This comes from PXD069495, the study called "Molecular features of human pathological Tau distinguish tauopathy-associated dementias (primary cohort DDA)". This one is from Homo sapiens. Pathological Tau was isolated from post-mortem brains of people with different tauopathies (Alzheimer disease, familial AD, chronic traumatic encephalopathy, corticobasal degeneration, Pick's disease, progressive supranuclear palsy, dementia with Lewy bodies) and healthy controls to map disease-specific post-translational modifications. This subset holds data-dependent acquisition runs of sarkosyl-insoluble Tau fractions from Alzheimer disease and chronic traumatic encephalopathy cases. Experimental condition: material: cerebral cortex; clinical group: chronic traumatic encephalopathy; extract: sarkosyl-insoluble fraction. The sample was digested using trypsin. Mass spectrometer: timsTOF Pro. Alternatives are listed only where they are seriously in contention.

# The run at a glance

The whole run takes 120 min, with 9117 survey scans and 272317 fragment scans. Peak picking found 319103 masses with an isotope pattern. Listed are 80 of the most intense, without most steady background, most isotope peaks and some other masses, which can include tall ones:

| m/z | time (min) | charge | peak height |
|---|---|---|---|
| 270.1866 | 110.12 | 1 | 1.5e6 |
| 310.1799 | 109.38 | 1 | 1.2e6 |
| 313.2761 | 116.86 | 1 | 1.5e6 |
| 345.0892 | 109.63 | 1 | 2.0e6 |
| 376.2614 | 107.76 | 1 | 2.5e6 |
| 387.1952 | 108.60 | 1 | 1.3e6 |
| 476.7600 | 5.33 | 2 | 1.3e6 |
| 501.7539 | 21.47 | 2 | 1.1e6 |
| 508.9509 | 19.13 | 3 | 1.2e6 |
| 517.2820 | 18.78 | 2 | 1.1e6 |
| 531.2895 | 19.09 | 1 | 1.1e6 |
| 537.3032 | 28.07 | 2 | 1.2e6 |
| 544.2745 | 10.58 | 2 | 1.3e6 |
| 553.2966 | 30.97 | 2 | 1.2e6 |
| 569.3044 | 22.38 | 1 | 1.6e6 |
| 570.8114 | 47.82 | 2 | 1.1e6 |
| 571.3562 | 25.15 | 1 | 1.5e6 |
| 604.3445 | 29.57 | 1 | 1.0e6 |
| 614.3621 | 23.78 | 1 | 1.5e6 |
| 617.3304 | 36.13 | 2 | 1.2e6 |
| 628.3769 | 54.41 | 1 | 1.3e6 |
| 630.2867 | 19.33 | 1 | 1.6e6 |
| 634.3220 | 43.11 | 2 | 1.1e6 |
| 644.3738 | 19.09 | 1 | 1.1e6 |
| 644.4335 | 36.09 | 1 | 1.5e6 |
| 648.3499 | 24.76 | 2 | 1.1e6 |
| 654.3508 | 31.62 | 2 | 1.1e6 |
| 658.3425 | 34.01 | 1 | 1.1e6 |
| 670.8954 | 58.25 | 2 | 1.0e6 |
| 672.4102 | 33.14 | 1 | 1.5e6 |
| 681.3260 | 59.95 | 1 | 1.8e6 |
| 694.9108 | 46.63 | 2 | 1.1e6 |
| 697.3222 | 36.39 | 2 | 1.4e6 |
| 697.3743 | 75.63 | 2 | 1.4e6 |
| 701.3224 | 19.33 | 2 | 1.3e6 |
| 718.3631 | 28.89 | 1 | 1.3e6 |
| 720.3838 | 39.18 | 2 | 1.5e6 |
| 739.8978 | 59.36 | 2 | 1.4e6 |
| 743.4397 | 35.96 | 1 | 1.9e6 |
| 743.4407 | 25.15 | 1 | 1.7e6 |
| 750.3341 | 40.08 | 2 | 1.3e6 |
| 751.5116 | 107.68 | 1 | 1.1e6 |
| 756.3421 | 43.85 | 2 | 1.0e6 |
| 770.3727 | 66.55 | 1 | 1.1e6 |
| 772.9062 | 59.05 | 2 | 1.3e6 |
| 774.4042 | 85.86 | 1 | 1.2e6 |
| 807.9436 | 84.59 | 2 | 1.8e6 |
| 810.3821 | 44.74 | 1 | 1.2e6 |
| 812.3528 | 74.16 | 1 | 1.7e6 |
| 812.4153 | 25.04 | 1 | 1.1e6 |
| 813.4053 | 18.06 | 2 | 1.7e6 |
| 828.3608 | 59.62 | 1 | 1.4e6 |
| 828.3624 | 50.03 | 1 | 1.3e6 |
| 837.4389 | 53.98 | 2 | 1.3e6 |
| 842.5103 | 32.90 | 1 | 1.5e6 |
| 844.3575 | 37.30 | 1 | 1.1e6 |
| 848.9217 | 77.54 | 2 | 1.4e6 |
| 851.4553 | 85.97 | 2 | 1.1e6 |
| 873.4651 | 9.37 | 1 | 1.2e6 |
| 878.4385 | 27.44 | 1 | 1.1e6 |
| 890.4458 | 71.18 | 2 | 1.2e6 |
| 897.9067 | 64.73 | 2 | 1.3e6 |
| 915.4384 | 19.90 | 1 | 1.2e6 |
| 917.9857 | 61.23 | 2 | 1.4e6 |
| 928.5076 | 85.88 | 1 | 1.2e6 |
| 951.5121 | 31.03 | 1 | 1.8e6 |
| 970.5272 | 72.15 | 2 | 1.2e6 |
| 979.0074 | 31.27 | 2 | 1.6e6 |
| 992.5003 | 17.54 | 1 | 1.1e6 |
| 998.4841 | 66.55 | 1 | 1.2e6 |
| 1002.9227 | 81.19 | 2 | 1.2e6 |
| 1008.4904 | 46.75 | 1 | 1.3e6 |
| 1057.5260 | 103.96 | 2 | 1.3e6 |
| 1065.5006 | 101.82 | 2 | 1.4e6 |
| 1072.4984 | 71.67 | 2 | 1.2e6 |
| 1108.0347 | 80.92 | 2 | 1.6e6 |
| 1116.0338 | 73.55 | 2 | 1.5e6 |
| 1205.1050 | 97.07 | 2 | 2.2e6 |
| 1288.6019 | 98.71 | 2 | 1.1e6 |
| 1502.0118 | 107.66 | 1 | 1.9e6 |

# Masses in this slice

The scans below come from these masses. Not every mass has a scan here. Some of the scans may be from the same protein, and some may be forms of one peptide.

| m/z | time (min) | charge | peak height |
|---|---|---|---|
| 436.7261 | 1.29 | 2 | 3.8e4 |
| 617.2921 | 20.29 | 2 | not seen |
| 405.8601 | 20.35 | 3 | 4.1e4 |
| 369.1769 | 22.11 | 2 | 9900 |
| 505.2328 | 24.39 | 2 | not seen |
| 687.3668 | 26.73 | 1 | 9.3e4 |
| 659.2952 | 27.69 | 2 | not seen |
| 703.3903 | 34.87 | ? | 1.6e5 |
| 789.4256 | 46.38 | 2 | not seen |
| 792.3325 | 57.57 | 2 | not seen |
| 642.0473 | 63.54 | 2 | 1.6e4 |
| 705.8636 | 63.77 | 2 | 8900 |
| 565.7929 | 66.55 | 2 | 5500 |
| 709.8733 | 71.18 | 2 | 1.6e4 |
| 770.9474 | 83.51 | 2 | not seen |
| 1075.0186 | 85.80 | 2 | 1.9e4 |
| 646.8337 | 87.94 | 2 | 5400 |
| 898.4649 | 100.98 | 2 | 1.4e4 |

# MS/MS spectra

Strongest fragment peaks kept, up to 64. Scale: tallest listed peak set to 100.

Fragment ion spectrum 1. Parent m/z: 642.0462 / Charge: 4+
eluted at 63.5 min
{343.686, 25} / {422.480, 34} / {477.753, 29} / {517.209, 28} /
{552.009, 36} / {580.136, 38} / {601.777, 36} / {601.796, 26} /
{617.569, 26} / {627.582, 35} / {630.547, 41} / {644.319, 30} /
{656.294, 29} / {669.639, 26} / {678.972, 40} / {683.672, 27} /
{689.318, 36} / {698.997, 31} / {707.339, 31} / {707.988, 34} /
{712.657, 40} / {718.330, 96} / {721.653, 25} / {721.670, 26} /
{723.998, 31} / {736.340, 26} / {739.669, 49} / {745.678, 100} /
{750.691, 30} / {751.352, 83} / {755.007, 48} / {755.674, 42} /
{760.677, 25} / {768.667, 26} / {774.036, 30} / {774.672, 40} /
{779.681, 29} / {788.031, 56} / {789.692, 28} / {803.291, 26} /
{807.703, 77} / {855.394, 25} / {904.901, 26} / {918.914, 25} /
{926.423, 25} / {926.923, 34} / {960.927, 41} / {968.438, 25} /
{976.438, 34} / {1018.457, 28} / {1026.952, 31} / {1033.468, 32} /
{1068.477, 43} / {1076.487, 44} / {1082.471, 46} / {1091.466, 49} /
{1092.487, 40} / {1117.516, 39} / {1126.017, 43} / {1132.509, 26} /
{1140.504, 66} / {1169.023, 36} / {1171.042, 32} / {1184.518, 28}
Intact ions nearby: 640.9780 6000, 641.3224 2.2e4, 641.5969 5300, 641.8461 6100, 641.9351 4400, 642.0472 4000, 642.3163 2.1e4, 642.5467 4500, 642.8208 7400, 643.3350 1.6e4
Identified fragments: none made
Proposed peptides: not identified

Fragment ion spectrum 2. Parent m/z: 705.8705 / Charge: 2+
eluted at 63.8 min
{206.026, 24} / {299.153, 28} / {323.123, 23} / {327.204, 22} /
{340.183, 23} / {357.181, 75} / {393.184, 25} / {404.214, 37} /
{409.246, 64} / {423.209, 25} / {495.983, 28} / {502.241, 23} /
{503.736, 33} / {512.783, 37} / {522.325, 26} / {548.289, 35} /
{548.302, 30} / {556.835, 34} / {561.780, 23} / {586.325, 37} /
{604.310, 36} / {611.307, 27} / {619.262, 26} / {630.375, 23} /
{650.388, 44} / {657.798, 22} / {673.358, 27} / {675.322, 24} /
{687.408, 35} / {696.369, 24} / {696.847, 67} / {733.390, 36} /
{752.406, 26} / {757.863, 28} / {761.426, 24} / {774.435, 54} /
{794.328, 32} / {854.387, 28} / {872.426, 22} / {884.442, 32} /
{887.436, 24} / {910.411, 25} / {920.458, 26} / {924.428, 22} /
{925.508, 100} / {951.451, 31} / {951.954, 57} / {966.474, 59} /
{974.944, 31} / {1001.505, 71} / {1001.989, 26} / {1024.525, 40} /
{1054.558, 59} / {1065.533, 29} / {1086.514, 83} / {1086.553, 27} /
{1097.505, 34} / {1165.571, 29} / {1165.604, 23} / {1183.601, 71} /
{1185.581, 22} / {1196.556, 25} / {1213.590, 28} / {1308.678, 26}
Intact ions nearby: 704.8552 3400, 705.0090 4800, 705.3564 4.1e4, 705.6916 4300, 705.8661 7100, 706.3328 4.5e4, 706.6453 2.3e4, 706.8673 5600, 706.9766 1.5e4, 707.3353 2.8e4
Identified fragments:
y3 +YVK	409.246
y4 +L	522.325
y5 +Q	650.388
y7 +FQ	925.508
y8 +E	1054.558
y9 +E	1183.601
b3 +NLE	357.181
b9	1165.571
y6-17	761.426
y9-18	1165.604
Proposed peptides:
  NLEEFQQLYVK (0.99)

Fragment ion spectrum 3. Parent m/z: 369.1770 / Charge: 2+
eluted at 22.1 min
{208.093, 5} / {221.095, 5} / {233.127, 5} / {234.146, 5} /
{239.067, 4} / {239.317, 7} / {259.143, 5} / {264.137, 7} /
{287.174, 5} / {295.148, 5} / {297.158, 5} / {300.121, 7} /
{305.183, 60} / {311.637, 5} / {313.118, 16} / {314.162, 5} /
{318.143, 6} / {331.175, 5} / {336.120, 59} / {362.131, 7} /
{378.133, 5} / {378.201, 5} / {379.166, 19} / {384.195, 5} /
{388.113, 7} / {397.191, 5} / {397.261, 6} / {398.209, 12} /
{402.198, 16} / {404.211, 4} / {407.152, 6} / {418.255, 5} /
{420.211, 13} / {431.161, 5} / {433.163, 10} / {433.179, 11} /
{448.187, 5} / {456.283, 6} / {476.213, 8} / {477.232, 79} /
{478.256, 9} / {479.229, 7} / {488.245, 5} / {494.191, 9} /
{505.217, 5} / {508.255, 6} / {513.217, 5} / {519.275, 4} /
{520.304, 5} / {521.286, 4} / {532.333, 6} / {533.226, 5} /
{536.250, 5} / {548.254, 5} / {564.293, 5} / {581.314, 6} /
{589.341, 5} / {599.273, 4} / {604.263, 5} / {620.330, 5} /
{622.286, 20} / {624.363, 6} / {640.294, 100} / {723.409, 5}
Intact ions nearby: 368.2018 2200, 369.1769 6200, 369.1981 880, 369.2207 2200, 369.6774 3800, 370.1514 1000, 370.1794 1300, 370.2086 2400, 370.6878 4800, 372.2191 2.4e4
Identified fragments:
y2 +SK	234.146
y3 +A	305.183
y4 +D	420.211
y5 +G	477.232
y6 +Y	640.294
b3 +PYG	318.143
b4 +D	433.179
y3-18	287.174
y4-18	402.198
y6-18	622.286
a2	233.127
int(YG)	221.095
int(YGD)	336.120
Proposed peptides:
  PYGDASK (0.98)

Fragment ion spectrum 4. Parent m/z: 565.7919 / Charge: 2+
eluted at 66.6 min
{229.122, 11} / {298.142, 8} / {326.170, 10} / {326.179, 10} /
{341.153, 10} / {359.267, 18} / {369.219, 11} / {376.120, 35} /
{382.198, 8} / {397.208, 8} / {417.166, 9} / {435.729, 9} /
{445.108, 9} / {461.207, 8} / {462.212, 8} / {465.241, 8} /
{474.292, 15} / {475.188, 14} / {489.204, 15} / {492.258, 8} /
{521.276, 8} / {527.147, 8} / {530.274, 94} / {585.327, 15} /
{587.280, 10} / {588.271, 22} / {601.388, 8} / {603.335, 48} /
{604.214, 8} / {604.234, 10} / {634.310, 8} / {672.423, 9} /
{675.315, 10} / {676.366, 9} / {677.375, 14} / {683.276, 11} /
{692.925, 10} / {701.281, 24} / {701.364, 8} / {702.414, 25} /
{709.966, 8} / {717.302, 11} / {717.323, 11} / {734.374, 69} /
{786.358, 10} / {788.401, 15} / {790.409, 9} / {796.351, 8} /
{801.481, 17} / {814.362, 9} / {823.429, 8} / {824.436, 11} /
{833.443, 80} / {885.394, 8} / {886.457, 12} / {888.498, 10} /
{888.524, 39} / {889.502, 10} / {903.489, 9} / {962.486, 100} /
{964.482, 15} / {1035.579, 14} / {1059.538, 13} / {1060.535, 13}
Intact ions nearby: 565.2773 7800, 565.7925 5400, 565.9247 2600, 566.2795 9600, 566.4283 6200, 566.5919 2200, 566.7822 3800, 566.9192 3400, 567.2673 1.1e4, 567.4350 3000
Identified fragments:
y3 +LVK	359.267
y4 +D	474.292
y5 +E	603.335
y6 +M	734.374
y7 +V	833.443
y8 +E	962.486
y9 +P	1059.538
y9^2	530.274
b3 +APE	298.142
b4 +V	397.208
b8	885.394
y5-18	585.327
int(PEV)	326.170
int(MED)	376.120
int(VMED)	475.188
int(EVME)	489.204
int(PEVMED)	701.281
y9 iso1	1060.535
Proposed peptides:
  APEVMEDLVK (0.99)

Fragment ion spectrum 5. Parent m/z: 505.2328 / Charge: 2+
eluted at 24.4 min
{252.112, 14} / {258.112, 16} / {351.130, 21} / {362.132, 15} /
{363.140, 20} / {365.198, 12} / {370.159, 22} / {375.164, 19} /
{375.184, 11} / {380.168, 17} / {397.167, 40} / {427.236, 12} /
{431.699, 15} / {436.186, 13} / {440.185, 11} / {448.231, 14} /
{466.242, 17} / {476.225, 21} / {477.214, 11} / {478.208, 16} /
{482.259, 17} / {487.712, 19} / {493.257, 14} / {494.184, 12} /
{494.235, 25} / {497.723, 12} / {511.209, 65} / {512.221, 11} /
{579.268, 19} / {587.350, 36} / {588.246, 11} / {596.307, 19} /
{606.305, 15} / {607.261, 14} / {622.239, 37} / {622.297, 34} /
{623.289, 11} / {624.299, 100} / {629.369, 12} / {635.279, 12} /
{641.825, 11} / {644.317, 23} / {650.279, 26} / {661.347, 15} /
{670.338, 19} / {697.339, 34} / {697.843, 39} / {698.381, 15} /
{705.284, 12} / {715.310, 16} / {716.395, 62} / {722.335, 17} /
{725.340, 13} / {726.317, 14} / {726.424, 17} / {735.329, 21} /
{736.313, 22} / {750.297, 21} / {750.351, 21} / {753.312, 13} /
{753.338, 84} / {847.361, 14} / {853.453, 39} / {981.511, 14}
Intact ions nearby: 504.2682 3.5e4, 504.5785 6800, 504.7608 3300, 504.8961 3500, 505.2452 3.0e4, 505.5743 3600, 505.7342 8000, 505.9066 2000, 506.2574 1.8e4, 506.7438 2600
Identified fragments: none made
Proposed peptides: none found

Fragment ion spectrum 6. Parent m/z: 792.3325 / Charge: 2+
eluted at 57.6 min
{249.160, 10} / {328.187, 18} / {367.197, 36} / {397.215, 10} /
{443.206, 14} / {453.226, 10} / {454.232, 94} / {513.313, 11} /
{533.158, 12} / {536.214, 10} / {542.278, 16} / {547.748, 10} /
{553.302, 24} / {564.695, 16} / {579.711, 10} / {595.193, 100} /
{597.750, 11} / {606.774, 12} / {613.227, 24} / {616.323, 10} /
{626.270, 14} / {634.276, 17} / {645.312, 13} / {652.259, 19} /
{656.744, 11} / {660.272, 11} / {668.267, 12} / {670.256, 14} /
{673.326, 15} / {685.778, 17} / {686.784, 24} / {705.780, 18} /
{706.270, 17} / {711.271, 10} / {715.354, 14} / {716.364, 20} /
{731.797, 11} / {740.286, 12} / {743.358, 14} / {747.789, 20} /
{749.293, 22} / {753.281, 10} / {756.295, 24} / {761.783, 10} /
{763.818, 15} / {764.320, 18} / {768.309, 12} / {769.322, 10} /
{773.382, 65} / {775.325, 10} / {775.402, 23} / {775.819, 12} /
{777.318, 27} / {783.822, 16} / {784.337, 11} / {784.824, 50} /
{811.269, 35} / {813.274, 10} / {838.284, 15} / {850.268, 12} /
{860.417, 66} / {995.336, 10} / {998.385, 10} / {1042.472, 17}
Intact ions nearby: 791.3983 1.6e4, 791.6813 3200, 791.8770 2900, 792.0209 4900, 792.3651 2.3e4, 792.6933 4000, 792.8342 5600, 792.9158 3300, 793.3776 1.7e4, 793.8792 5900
Identified fragments:
y3 +GYK	367.197
y4 +S	454.232
y5 +V	553.302
y6 +Y	716.364
y7 +G	773.382
y8 +S	860.417
b3 +VDL	328.187
b5 +VD[Cation:Fe]	595.193
b7 +ES	811.269
b8-18	850.268
p-17^2	783.822
Proposed peptides:
  VDLVDESGYVSGYK with an iron(III) ion in place of three protons (+52.911 Da) (unlocalised) (0.90)

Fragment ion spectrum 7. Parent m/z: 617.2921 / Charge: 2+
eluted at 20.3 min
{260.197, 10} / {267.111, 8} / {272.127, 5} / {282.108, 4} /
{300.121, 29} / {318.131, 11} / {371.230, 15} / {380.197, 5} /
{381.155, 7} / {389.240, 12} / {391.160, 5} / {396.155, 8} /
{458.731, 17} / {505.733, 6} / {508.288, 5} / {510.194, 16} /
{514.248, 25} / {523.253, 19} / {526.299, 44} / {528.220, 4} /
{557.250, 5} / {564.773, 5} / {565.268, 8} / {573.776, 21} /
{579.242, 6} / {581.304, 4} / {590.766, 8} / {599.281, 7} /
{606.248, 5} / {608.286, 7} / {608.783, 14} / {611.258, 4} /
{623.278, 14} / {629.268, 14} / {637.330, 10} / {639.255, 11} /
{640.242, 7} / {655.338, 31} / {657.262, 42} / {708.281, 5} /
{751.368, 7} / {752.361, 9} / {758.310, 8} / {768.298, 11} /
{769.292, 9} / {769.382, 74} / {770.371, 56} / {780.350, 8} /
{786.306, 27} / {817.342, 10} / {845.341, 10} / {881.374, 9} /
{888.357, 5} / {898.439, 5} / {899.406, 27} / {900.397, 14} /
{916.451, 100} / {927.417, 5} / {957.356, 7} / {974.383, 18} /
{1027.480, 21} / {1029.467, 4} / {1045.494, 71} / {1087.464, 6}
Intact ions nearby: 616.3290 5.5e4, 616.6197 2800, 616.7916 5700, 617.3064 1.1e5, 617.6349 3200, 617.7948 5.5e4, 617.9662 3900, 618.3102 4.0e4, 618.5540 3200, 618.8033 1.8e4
Identified fragments:
y2 +LK	260.197
y3 +E	389.240
y4 +H	526.299
y5 +E	655.338
y6 +N	769.382
y7 +F	916.451
y7^2	458.731
y8 +E	1045.494
y8^2	523.253
y9^2 +T	573.776
b3 +STE	318.131
b5 +FN	579.242
b6 +E	708.281
b7 +H	845.341
b8 +E	974.383
b9 +L	1087.464
y3-18	371.230
y4-18	508.288
y5-18	637.330
y6-18	751.368
y6-17	752.361
y7-18	898.439
y8-18	1027.480
y8-18^2	514.248
y9-18^2	564.773
y9-17^2	565.268
b3-18	300.121
b8-17	957.356
a7	817.342
p-18^2	608.286
p-17^2	608.783
int(EH)	267.111
int(NEH)	381.155
int(EFN)	391.160
int(NEHE)	510.194
int(FNEH)	528.220
Proposed peptides:
  STEFNEHELK (0.99)

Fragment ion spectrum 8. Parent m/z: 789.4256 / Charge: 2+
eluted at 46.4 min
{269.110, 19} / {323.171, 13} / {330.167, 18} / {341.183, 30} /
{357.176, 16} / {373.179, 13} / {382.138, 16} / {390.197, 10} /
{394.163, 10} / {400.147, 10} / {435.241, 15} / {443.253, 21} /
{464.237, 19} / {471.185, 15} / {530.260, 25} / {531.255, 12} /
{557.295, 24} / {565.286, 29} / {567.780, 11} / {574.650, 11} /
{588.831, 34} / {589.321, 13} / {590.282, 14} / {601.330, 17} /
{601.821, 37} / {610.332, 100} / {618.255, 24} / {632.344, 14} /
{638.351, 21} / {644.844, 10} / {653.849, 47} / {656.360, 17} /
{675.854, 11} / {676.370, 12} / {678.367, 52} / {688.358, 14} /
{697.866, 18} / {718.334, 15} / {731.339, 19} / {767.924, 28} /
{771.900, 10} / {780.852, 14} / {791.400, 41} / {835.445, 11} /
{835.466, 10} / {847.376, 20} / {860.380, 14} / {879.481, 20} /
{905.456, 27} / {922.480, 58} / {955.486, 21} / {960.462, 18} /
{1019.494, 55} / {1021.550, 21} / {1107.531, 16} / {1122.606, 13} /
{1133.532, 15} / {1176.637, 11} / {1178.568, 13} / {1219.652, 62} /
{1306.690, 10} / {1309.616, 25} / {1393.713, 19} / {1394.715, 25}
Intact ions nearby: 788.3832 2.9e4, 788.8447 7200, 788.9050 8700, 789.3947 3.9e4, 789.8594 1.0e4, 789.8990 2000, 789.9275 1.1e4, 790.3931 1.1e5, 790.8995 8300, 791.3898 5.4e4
Identified fragments:
y4	464.237
y5 +T	565.286
y6 +L	678.367
y7 +R[Deamidated]	835.445
y8 +S	922.480
y9 +V	1021.550
y10 +T	1122.606
y11 +P	1219.652
y11^2	610.332
y12 +S	1306.690
y12^2	653.849
y13 +S	1393.713
b6	557.295
b7 +V	656.360
y8-17	905.456
y11-18^2	601.330
y11-17^2	601.821
y12-18^2	644.844
y13-18^2	688.358
b4-18	341.183
b7-18	638.351
int(LTD)	330.167
y13 iso1	1394.715
Proposed peptides:
  AISSPTVSR[Deamidated]LTDTTK (0.90)

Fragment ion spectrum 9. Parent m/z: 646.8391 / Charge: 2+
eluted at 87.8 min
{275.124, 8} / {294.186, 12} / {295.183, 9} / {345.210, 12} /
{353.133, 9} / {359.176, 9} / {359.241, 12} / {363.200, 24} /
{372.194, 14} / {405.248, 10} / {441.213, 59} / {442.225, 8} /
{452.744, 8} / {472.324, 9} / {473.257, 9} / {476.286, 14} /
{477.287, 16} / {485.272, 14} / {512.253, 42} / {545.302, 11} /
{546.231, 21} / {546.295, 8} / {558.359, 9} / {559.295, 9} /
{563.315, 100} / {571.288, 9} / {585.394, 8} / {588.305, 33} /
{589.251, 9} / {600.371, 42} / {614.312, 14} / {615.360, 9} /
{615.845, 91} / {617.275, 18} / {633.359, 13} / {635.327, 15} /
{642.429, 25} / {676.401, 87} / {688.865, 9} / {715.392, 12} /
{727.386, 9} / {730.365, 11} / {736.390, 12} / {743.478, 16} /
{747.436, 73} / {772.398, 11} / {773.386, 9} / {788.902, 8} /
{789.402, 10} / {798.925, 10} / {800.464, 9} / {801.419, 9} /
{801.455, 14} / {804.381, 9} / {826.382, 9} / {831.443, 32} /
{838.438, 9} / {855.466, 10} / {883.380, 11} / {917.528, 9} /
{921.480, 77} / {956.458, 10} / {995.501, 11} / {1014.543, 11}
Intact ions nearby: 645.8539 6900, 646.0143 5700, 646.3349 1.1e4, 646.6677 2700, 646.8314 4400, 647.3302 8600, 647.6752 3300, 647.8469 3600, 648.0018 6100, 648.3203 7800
Identified fragments:
y3 +TSR	363.200
y4 +I	476.286
y5 +S	563.315
y6 +L	676.401
y7 +A	747.436
y8 +C[Propionamide]	921.480
b3 +[Glu->pyro-Glu]-EFI	372.194
b4 +C[Propionamide]	546.231
b5 +A	617.275
b6 +L	730.365
y5-18	545.302
y5-17	546.295
int(IC[Propionamide]A)	359.176
Proposed peptides:
  [Glu->pyro-Glu]-EFIC[Propionamide]ALSITSR (0.75)
  something else (0.25)

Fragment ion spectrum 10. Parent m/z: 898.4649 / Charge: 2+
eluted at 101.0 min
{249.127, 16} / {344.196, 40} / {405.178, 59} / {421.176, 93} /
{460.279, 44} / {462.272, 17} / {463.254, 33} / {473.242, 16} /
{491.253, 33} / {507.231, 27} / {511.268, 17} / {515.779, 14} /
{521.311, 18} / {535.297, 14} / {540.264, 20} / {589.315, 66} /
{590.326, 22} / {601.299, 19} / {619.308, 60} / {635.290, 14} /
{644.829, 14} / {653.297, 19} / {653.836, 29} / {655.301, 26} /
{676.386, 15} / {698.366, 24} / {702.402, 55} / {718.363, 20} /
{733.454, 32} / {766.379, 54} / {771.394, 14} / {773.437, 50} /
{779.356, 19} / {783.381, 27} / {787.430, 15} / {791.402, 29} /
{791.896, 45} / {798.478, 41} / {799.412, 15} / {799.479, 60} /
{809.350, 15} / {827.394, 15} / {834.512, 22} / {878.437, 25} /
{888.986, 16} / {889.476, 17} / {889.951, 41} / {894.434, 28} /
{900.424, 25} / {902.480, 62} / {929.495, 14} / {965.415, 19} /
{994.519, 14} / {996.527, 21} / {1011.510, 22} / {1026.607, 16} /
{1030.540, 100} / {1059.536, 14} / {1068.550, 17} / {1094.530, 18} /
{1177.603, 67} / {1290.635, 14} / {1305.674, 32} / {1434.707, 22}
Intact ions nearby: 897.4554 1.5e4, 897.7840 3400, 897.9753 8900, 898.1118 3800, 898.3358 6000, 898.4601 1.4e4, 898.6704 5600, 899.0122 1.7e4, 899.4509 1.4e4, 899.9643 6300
Identified fragments:
y4	460.279
y5 +E	589.315
y6 +L	702.402
y7 +A	773.437
y8 +E	902.480
y9 +Q	1030.540
y9^2	515.779
y10 +F	1177.603
y11 +Q	1305.674
y12 +E	1434.707
y13^2 +F	791.402
b4	491.253
b5 +Q	619.308
b6 +F	766.379
b7 +Q	894.434
b9 +EA	1094.530
y11-17^2	644.829
b3-18	344.196
b4-18	473.242
b5-18	601.299
a4	463.254
p-17^2	889.951
int(FEQ)	405.178
Proposed peptides:
  ITFEQFQEALEELAK (0.99)

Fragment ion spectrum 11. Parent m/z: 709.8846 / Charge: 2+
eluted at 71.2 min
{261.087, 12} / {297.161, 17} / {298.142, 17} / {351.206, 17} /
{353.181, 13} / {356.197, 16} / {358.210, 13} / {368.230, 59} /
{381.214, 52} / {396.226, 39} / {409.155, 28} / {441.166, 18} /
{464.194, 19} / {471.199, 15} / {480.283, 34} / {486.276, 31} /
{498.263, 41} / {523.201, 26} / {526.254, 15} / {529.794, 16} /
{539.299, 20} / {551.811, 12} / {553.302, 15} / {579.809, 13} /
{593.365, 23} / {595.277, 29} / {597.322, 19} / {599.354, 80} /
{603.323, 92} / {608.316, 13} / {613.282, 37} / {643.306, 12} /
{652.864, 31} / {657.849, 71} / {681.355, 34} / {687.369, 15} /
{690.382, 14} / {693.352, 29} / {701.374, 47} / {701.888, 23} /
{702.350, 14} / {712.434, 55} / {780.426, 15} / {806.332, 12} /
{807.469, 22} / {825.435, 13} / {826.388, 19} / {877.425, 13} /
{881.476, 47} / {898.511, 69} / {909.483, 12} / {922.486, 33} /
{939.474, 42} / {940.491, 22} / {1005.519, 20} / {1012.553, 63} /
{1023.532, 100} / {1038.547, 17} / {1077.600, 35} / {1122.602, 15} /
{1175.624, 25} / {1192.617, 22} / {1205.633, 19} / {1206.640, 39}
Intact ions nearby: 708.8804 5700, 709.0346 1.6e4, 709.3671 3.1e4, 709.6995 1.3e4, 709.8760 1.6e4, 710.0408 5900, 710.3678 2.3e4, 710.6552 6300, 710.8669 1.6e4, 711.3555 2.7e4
Identified fragments:
y3 +FSK	381.214
y4 +V	480.283
y5 +I	593.365
y7 +VD	807.469
y8 +D	922.486
y9 +T	1023.532
y10 +V	1122.602
y11 +T[Dehydrated]	1205.633
y11^2	603.323
y12^2 +V	652.864
b3 +NVT[Dehydrated]	297.161
b4 +V	396.226
b8	826.388
b9 +I	939.474
b10 +V	1038.547
y6-18	690.382
y9-18	1005.519
y10-17^2	553.302
b6-17	595.277
b7-18	693.352
a4	368.230
p-17^2	701.374
Proposed peptides:
  NVT[Dehydrated]VTDVDIVFSK (0.90)

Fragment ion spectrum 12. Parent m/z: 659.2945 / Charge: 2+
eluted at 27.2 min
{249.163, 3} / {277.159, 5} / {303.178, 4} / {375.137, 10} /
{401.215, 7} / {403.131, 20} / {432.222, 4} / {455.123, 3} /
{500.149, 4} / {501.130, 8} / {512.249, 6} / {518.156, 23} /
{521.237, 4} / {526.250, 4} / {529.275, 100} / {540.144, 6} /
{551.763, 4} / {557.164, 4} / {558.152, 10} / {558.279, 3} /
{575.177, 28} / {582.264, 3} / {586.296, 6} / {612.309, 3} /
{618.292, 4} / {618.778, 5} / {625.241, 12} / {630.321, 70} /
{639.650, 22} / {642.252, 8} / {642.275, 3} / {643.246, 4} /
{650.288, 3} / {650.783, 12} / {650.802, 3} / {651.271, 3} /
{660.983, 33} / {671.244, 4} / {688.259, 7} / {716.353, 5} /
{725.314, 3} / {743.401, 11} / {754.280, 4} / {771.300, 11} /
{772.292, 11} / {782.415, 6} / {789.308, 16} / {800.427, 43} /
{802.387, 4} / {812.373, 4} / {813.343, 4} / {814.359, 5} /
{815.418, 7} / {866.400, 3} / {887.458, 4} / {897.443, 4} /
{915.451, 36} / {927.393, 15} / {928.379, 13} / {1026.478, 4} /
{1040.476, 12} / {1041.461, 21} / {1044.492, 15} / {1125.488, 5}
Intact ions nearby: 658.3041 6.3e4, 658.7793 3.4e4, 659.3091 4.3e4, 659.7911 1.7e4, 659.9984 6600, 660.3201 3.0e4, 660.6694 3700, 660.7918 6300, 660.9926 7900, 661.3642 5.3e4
Identified fragments:
y2 +QR	303.178
y3 +E	432.222
y4 +P	529.275
y5 +T	630.321
y6 +L	743.401
y7 +G	800.427
y8 +D	915.451
y9 +E	1044.492
b3 +[Formyl]-MNE	403.131
b4 +D	518.156
b5 +G	575.177
b6 +L	688.259
b7 +T	789.308
y4-17	512.249
y5-18	612.309
y7-18	782.415
y8-18	897.443
y9-18	1026.478
b4-18	500.149
b4-17	501.130
b5-18	557.164
b5-17	558.152
b6-17	671.244
b7-18	771.300
b7-17	772.292
a3	375.137
p-18^2	650.288
p-17^2	650.783
Proposed peptides:
  [Formyl]-MNEDGLTPEQR (0.85)
  something else (0.15)

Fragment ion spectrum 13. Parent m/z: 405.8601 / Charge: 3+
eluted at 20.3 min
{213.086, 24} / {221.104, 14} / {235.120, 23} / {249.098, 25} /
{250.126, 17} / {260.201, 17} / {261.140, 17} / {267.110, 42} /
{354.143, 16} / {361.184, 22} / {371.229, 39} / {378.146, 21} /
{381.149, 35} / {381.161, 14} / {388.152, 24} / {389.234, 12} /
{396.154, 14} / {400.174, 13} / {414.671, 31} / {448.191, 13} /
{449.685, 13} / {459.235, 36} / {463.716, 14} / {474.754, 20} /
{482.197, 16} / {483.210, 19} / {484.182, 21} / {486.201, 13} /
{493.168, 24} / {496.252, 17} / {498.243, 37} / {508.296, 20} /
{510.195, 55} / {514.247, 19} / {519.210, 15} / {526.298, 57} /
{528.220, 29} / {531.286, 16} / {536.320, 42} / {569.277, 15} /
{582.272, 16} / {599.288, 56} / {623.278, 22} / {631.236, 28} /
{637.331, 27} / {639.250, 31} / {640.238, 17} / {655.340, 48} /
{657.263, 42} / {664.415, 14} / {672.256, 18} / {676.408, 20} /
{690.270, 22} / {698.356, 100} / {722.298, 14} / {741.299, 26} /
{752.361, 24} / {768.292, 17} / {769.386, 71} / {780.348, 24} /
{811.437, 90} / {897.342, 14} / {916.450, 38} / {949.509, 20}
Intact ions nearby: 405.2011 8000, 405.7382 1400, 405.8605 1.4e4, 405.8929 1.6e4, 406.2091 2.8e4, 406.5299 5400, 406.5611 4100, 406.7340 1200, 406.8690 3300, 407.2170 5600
Against scan 7, this peptide measures about 18.01 Da lighter. The peaks in common include scan 7's y2, y3, y4, y5, y6 and y7. Shifted by that mass, divided by the ion's charge: that scan's b6 to 690.270, y8^2 to 514.247.
Identified fragments:
y2 +LK	260.201
y3 +E	389.234
y4 +H	526.298
y5 +E	655.340
y6 +N	769.386
y7 +F	916.450
y8^2 +E[Dehydrated]	514.247
b6	690.270
y3-18	371.229
y4-18	508.296
y5-18	637.331
y6-17	752.361
b6-18	672.256
int(NEH)	381.149
int(EHE)	396.154
int(NEHE)	510.195
int(FNEH)	528.220
Proposed peptides:
  STE[Dehydrated]FNEHELK (0.60)
  ST[Dehydrated]EFNEHELK (0.15)
  S[Dehydrated]TEFNEHELK (0.10)

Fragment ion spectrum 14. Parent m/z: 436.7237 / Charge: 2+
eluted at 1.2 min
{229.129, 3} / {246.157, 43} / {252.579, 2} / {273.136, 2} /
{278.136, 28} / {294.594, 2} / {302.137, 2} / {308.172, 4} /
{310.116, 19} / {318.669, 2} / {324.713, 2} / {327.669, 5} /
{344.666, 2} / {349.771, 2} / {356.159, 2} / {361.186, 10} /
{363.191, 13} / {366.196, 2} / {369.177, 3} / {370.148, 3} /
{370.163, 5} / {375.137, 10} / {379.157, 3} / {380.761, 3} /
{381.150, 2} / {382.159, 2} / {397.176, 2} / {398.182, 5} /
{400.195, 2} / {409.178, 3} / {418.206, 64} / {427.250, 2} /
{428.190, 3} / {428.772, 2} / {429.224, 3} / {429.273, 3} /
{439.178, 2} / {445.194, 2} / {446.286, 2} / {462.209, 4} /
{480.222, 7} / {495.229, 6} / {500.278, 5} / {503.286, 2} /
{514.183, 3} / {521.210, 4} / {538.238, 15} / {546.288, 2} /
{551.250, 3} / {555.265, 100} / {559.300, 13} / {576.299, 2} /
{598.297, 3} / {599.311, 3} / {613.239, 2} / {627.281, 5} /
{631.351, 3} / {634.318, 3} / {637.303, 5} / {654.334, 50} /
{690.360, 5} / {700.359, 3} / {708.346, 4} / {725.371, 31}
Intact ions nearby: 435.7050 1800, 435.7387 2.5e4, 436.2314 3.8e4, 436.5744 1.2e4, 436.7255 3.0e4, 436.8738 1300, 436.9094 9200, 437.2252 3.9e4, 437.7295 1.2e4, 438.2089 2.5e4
Identified fragments:
y2 +AR	246.157
y3 +D	361.186
y4 +G	418.206
y5 +H	555.265
y5^2	278.136
y6 +V	654.334
y6^2	327.669
y7 +A	725.371
y7^2	363.191
y2-17	229.129
y4-18	400.195
y5-17	538.238
y6-17	637.303
y6-18^2	318.669
y7-17	708.346
int(AVH)	308.172
int(HGD)	310.116
int(HGDA)	381.150
Proposed peptides:
  FAVHGDAR (0.99)

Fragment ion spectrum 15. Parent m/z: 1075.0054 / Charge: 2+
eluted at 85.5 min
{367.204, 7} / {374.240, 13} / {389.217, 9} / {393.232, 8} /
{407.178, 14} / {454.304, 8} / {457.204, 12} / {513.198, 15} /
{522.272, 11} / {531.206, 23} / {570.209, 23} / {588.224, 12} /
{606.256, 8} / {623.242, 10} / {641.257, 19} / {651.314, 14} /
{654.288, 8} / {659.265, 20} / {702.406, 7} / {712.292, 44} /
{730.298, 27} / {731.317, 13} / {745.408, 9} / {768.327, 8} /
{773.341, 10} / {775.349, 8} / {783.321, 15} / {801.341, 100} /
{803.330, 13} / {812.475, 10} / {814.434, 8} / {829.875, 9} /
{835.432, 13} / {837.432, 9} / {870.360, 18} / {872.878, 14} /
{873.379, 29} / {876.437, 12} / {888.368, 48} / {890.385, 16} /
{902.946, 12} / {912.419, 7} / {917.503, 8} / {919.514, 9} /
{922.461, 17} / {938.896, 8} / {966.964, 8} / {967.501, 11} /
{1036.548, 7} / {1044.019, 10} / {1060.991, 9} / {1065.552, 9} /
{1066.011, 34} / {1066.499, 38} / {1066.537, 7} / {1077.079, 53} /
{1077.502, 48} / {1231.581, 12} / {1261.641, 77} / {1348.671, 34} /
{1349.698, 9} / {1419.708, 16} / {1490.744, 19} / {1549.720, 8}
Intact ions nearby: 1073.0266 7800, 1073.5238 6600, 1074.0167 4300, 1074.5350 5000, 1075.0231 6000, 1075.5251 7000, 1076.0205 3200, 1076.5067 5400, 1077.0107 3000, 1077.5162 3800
Identified fragments:
y3 +AFR	393.232
y4 +E	522.272
y5 +E	651.314
y7 +AL	835.432
y8 +S	922.461
y11 +PEL	1261.641
y12 +S	1348.671
y13 +A	1419.708
y14 +A	1490.744
y18^2	902.946
y20^2 +GA	966.964
b6	531.206
b7 +G	588.224
b8 +A	659.265
b9 +A	730.298
b10 +A	801.341
b11 +S	888.368
b6-18	513.198
b7-18	570.209
b8-18	641.257
b9-18	712.292
b10-18	783.321
b11-18	870.360
a10	773.341
p-18^2	1066.011
p-17^2	1066.499
Proposed peptides:
  SEGAGEGAAASPELSALEEAFR (0.99)

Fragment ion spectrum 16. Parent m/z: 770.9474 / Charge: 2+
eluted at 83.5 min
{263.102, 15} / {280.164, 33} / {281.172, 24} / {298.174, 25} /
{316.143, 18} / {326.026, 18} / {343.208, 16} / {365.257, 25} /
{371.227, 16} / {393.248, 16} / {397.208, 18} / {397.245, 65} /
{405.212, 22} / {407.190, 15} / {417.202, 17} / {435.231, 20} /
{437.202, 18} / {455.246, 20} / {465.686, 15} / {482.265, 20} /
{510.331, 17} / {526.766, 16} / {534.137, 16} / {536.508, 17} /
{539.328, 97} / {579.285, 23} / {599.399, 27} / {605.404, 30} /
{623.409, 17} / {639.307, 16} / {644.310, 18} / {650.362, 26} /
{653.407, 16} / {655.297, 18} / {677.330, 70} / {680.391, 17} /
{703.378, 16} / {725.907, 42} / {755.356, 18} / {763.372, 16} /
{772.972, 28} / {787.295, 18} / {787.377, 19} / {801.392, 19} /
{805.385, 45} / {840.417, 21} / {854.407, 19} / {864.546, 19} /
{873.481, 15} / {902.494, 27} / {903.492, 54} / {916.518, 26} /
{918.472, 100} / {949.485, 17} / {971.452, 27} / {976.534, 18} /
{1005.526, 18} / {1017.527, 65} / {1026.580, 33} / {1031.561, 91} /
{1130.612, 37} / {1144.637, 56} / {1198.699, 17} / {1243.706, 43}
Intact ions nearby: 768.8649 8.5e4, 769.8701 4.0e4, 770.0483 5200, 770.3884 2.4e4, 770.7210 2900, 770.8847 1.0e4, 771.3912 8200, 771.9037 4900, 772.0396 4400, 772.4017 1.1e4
Identified fragments:
y5	677.330
y6 +Q	805.385
y7 +L	918.472
y8 +L	1031.561
y9 +L	1144.637
y10 +V	1243.706
b3 +PSI	298.174
b4 +V	397.245
b5 +L	510.331
b6 +L	623.409
b8 +LQ	864.546
y3-17	371.227
y6-18	787.377
b3-18	280.164
b6-18	605.404
Proposed peptides:
  PSIVLLLQC[Propionamide]DIQK (0.99)

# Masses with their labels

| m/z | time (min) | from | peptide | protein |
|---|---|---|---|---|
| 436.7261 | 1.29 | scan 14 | FAVHGDAR | TPPP |
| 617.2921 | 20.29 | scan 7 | STEFNEHELK | VSNL1 |
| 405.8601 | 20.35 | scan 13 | STE[Dehydrated]FNEHELK (site uncertain) | VSNL1 |
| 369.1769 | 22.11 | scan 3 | PYGDASK | VSNL1 (or a close relative) |
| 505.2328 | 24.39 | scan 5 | unlabelled | - |
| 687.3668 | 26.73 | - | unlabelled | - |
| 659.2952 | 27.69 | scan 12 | [Formyl]-MNEDGLTPEQR | VSNL1 |
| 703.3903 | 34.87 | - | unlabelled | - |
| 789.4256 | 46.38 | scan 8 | AISSPTVSR[Deamidated]LTDTTK | TPPP |
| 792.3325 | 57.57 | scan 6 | VDLVDESGYVSGYK + an iron(III) ion in place of three protons (+52.911 Da) (site open) | TPPP |
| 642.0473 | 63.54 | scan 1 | unlabelled | - |
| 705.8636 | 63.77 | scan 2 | NLEEFQQLYVK | VSNL1 |
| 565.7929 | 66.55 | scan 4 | APEVMEDLVK | VSNL1 |
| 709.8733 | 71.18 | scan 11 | NVT[Dehydrated]VTDVDIVFSK | TPPP |
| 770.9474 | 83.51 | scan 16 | PSIVLLLQC[Propionamide]DIQK | VSNL1 |
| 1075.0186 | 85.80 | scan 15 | SEGAGEGAAASPELSALEEAFR | TPPP |
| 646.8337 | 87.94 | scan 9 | [Glu->pyro-Glu]-EFIC[Propionamide]ALSITSR (uncertain) | VSNL1, if the peptide is right |
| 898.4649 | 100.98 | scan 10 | ITFEQFQEALEELAK | TPPP |

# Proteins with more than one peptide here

- Scans 2, 3, 4, 7, 12, 13 and 16: 6 peptides of Visinin-like protein 1 (VSNL1, P62760). These scans cover residues 9-28, 44-54, 57-63, 140-150 and 179-191 of its 191 residues. 1 of the peptides could also come from a close relative. Scan 9 may belong here too.
- Scans 6, 8, 10, 11, 14 and 15: 6 peptides of Tubulin polymerization-promoting protein (TPPP, O94811). These scans cover residues 35-56, 58-65, 90-102, 111-125, 157-171 and 193-206 of its 219 residues.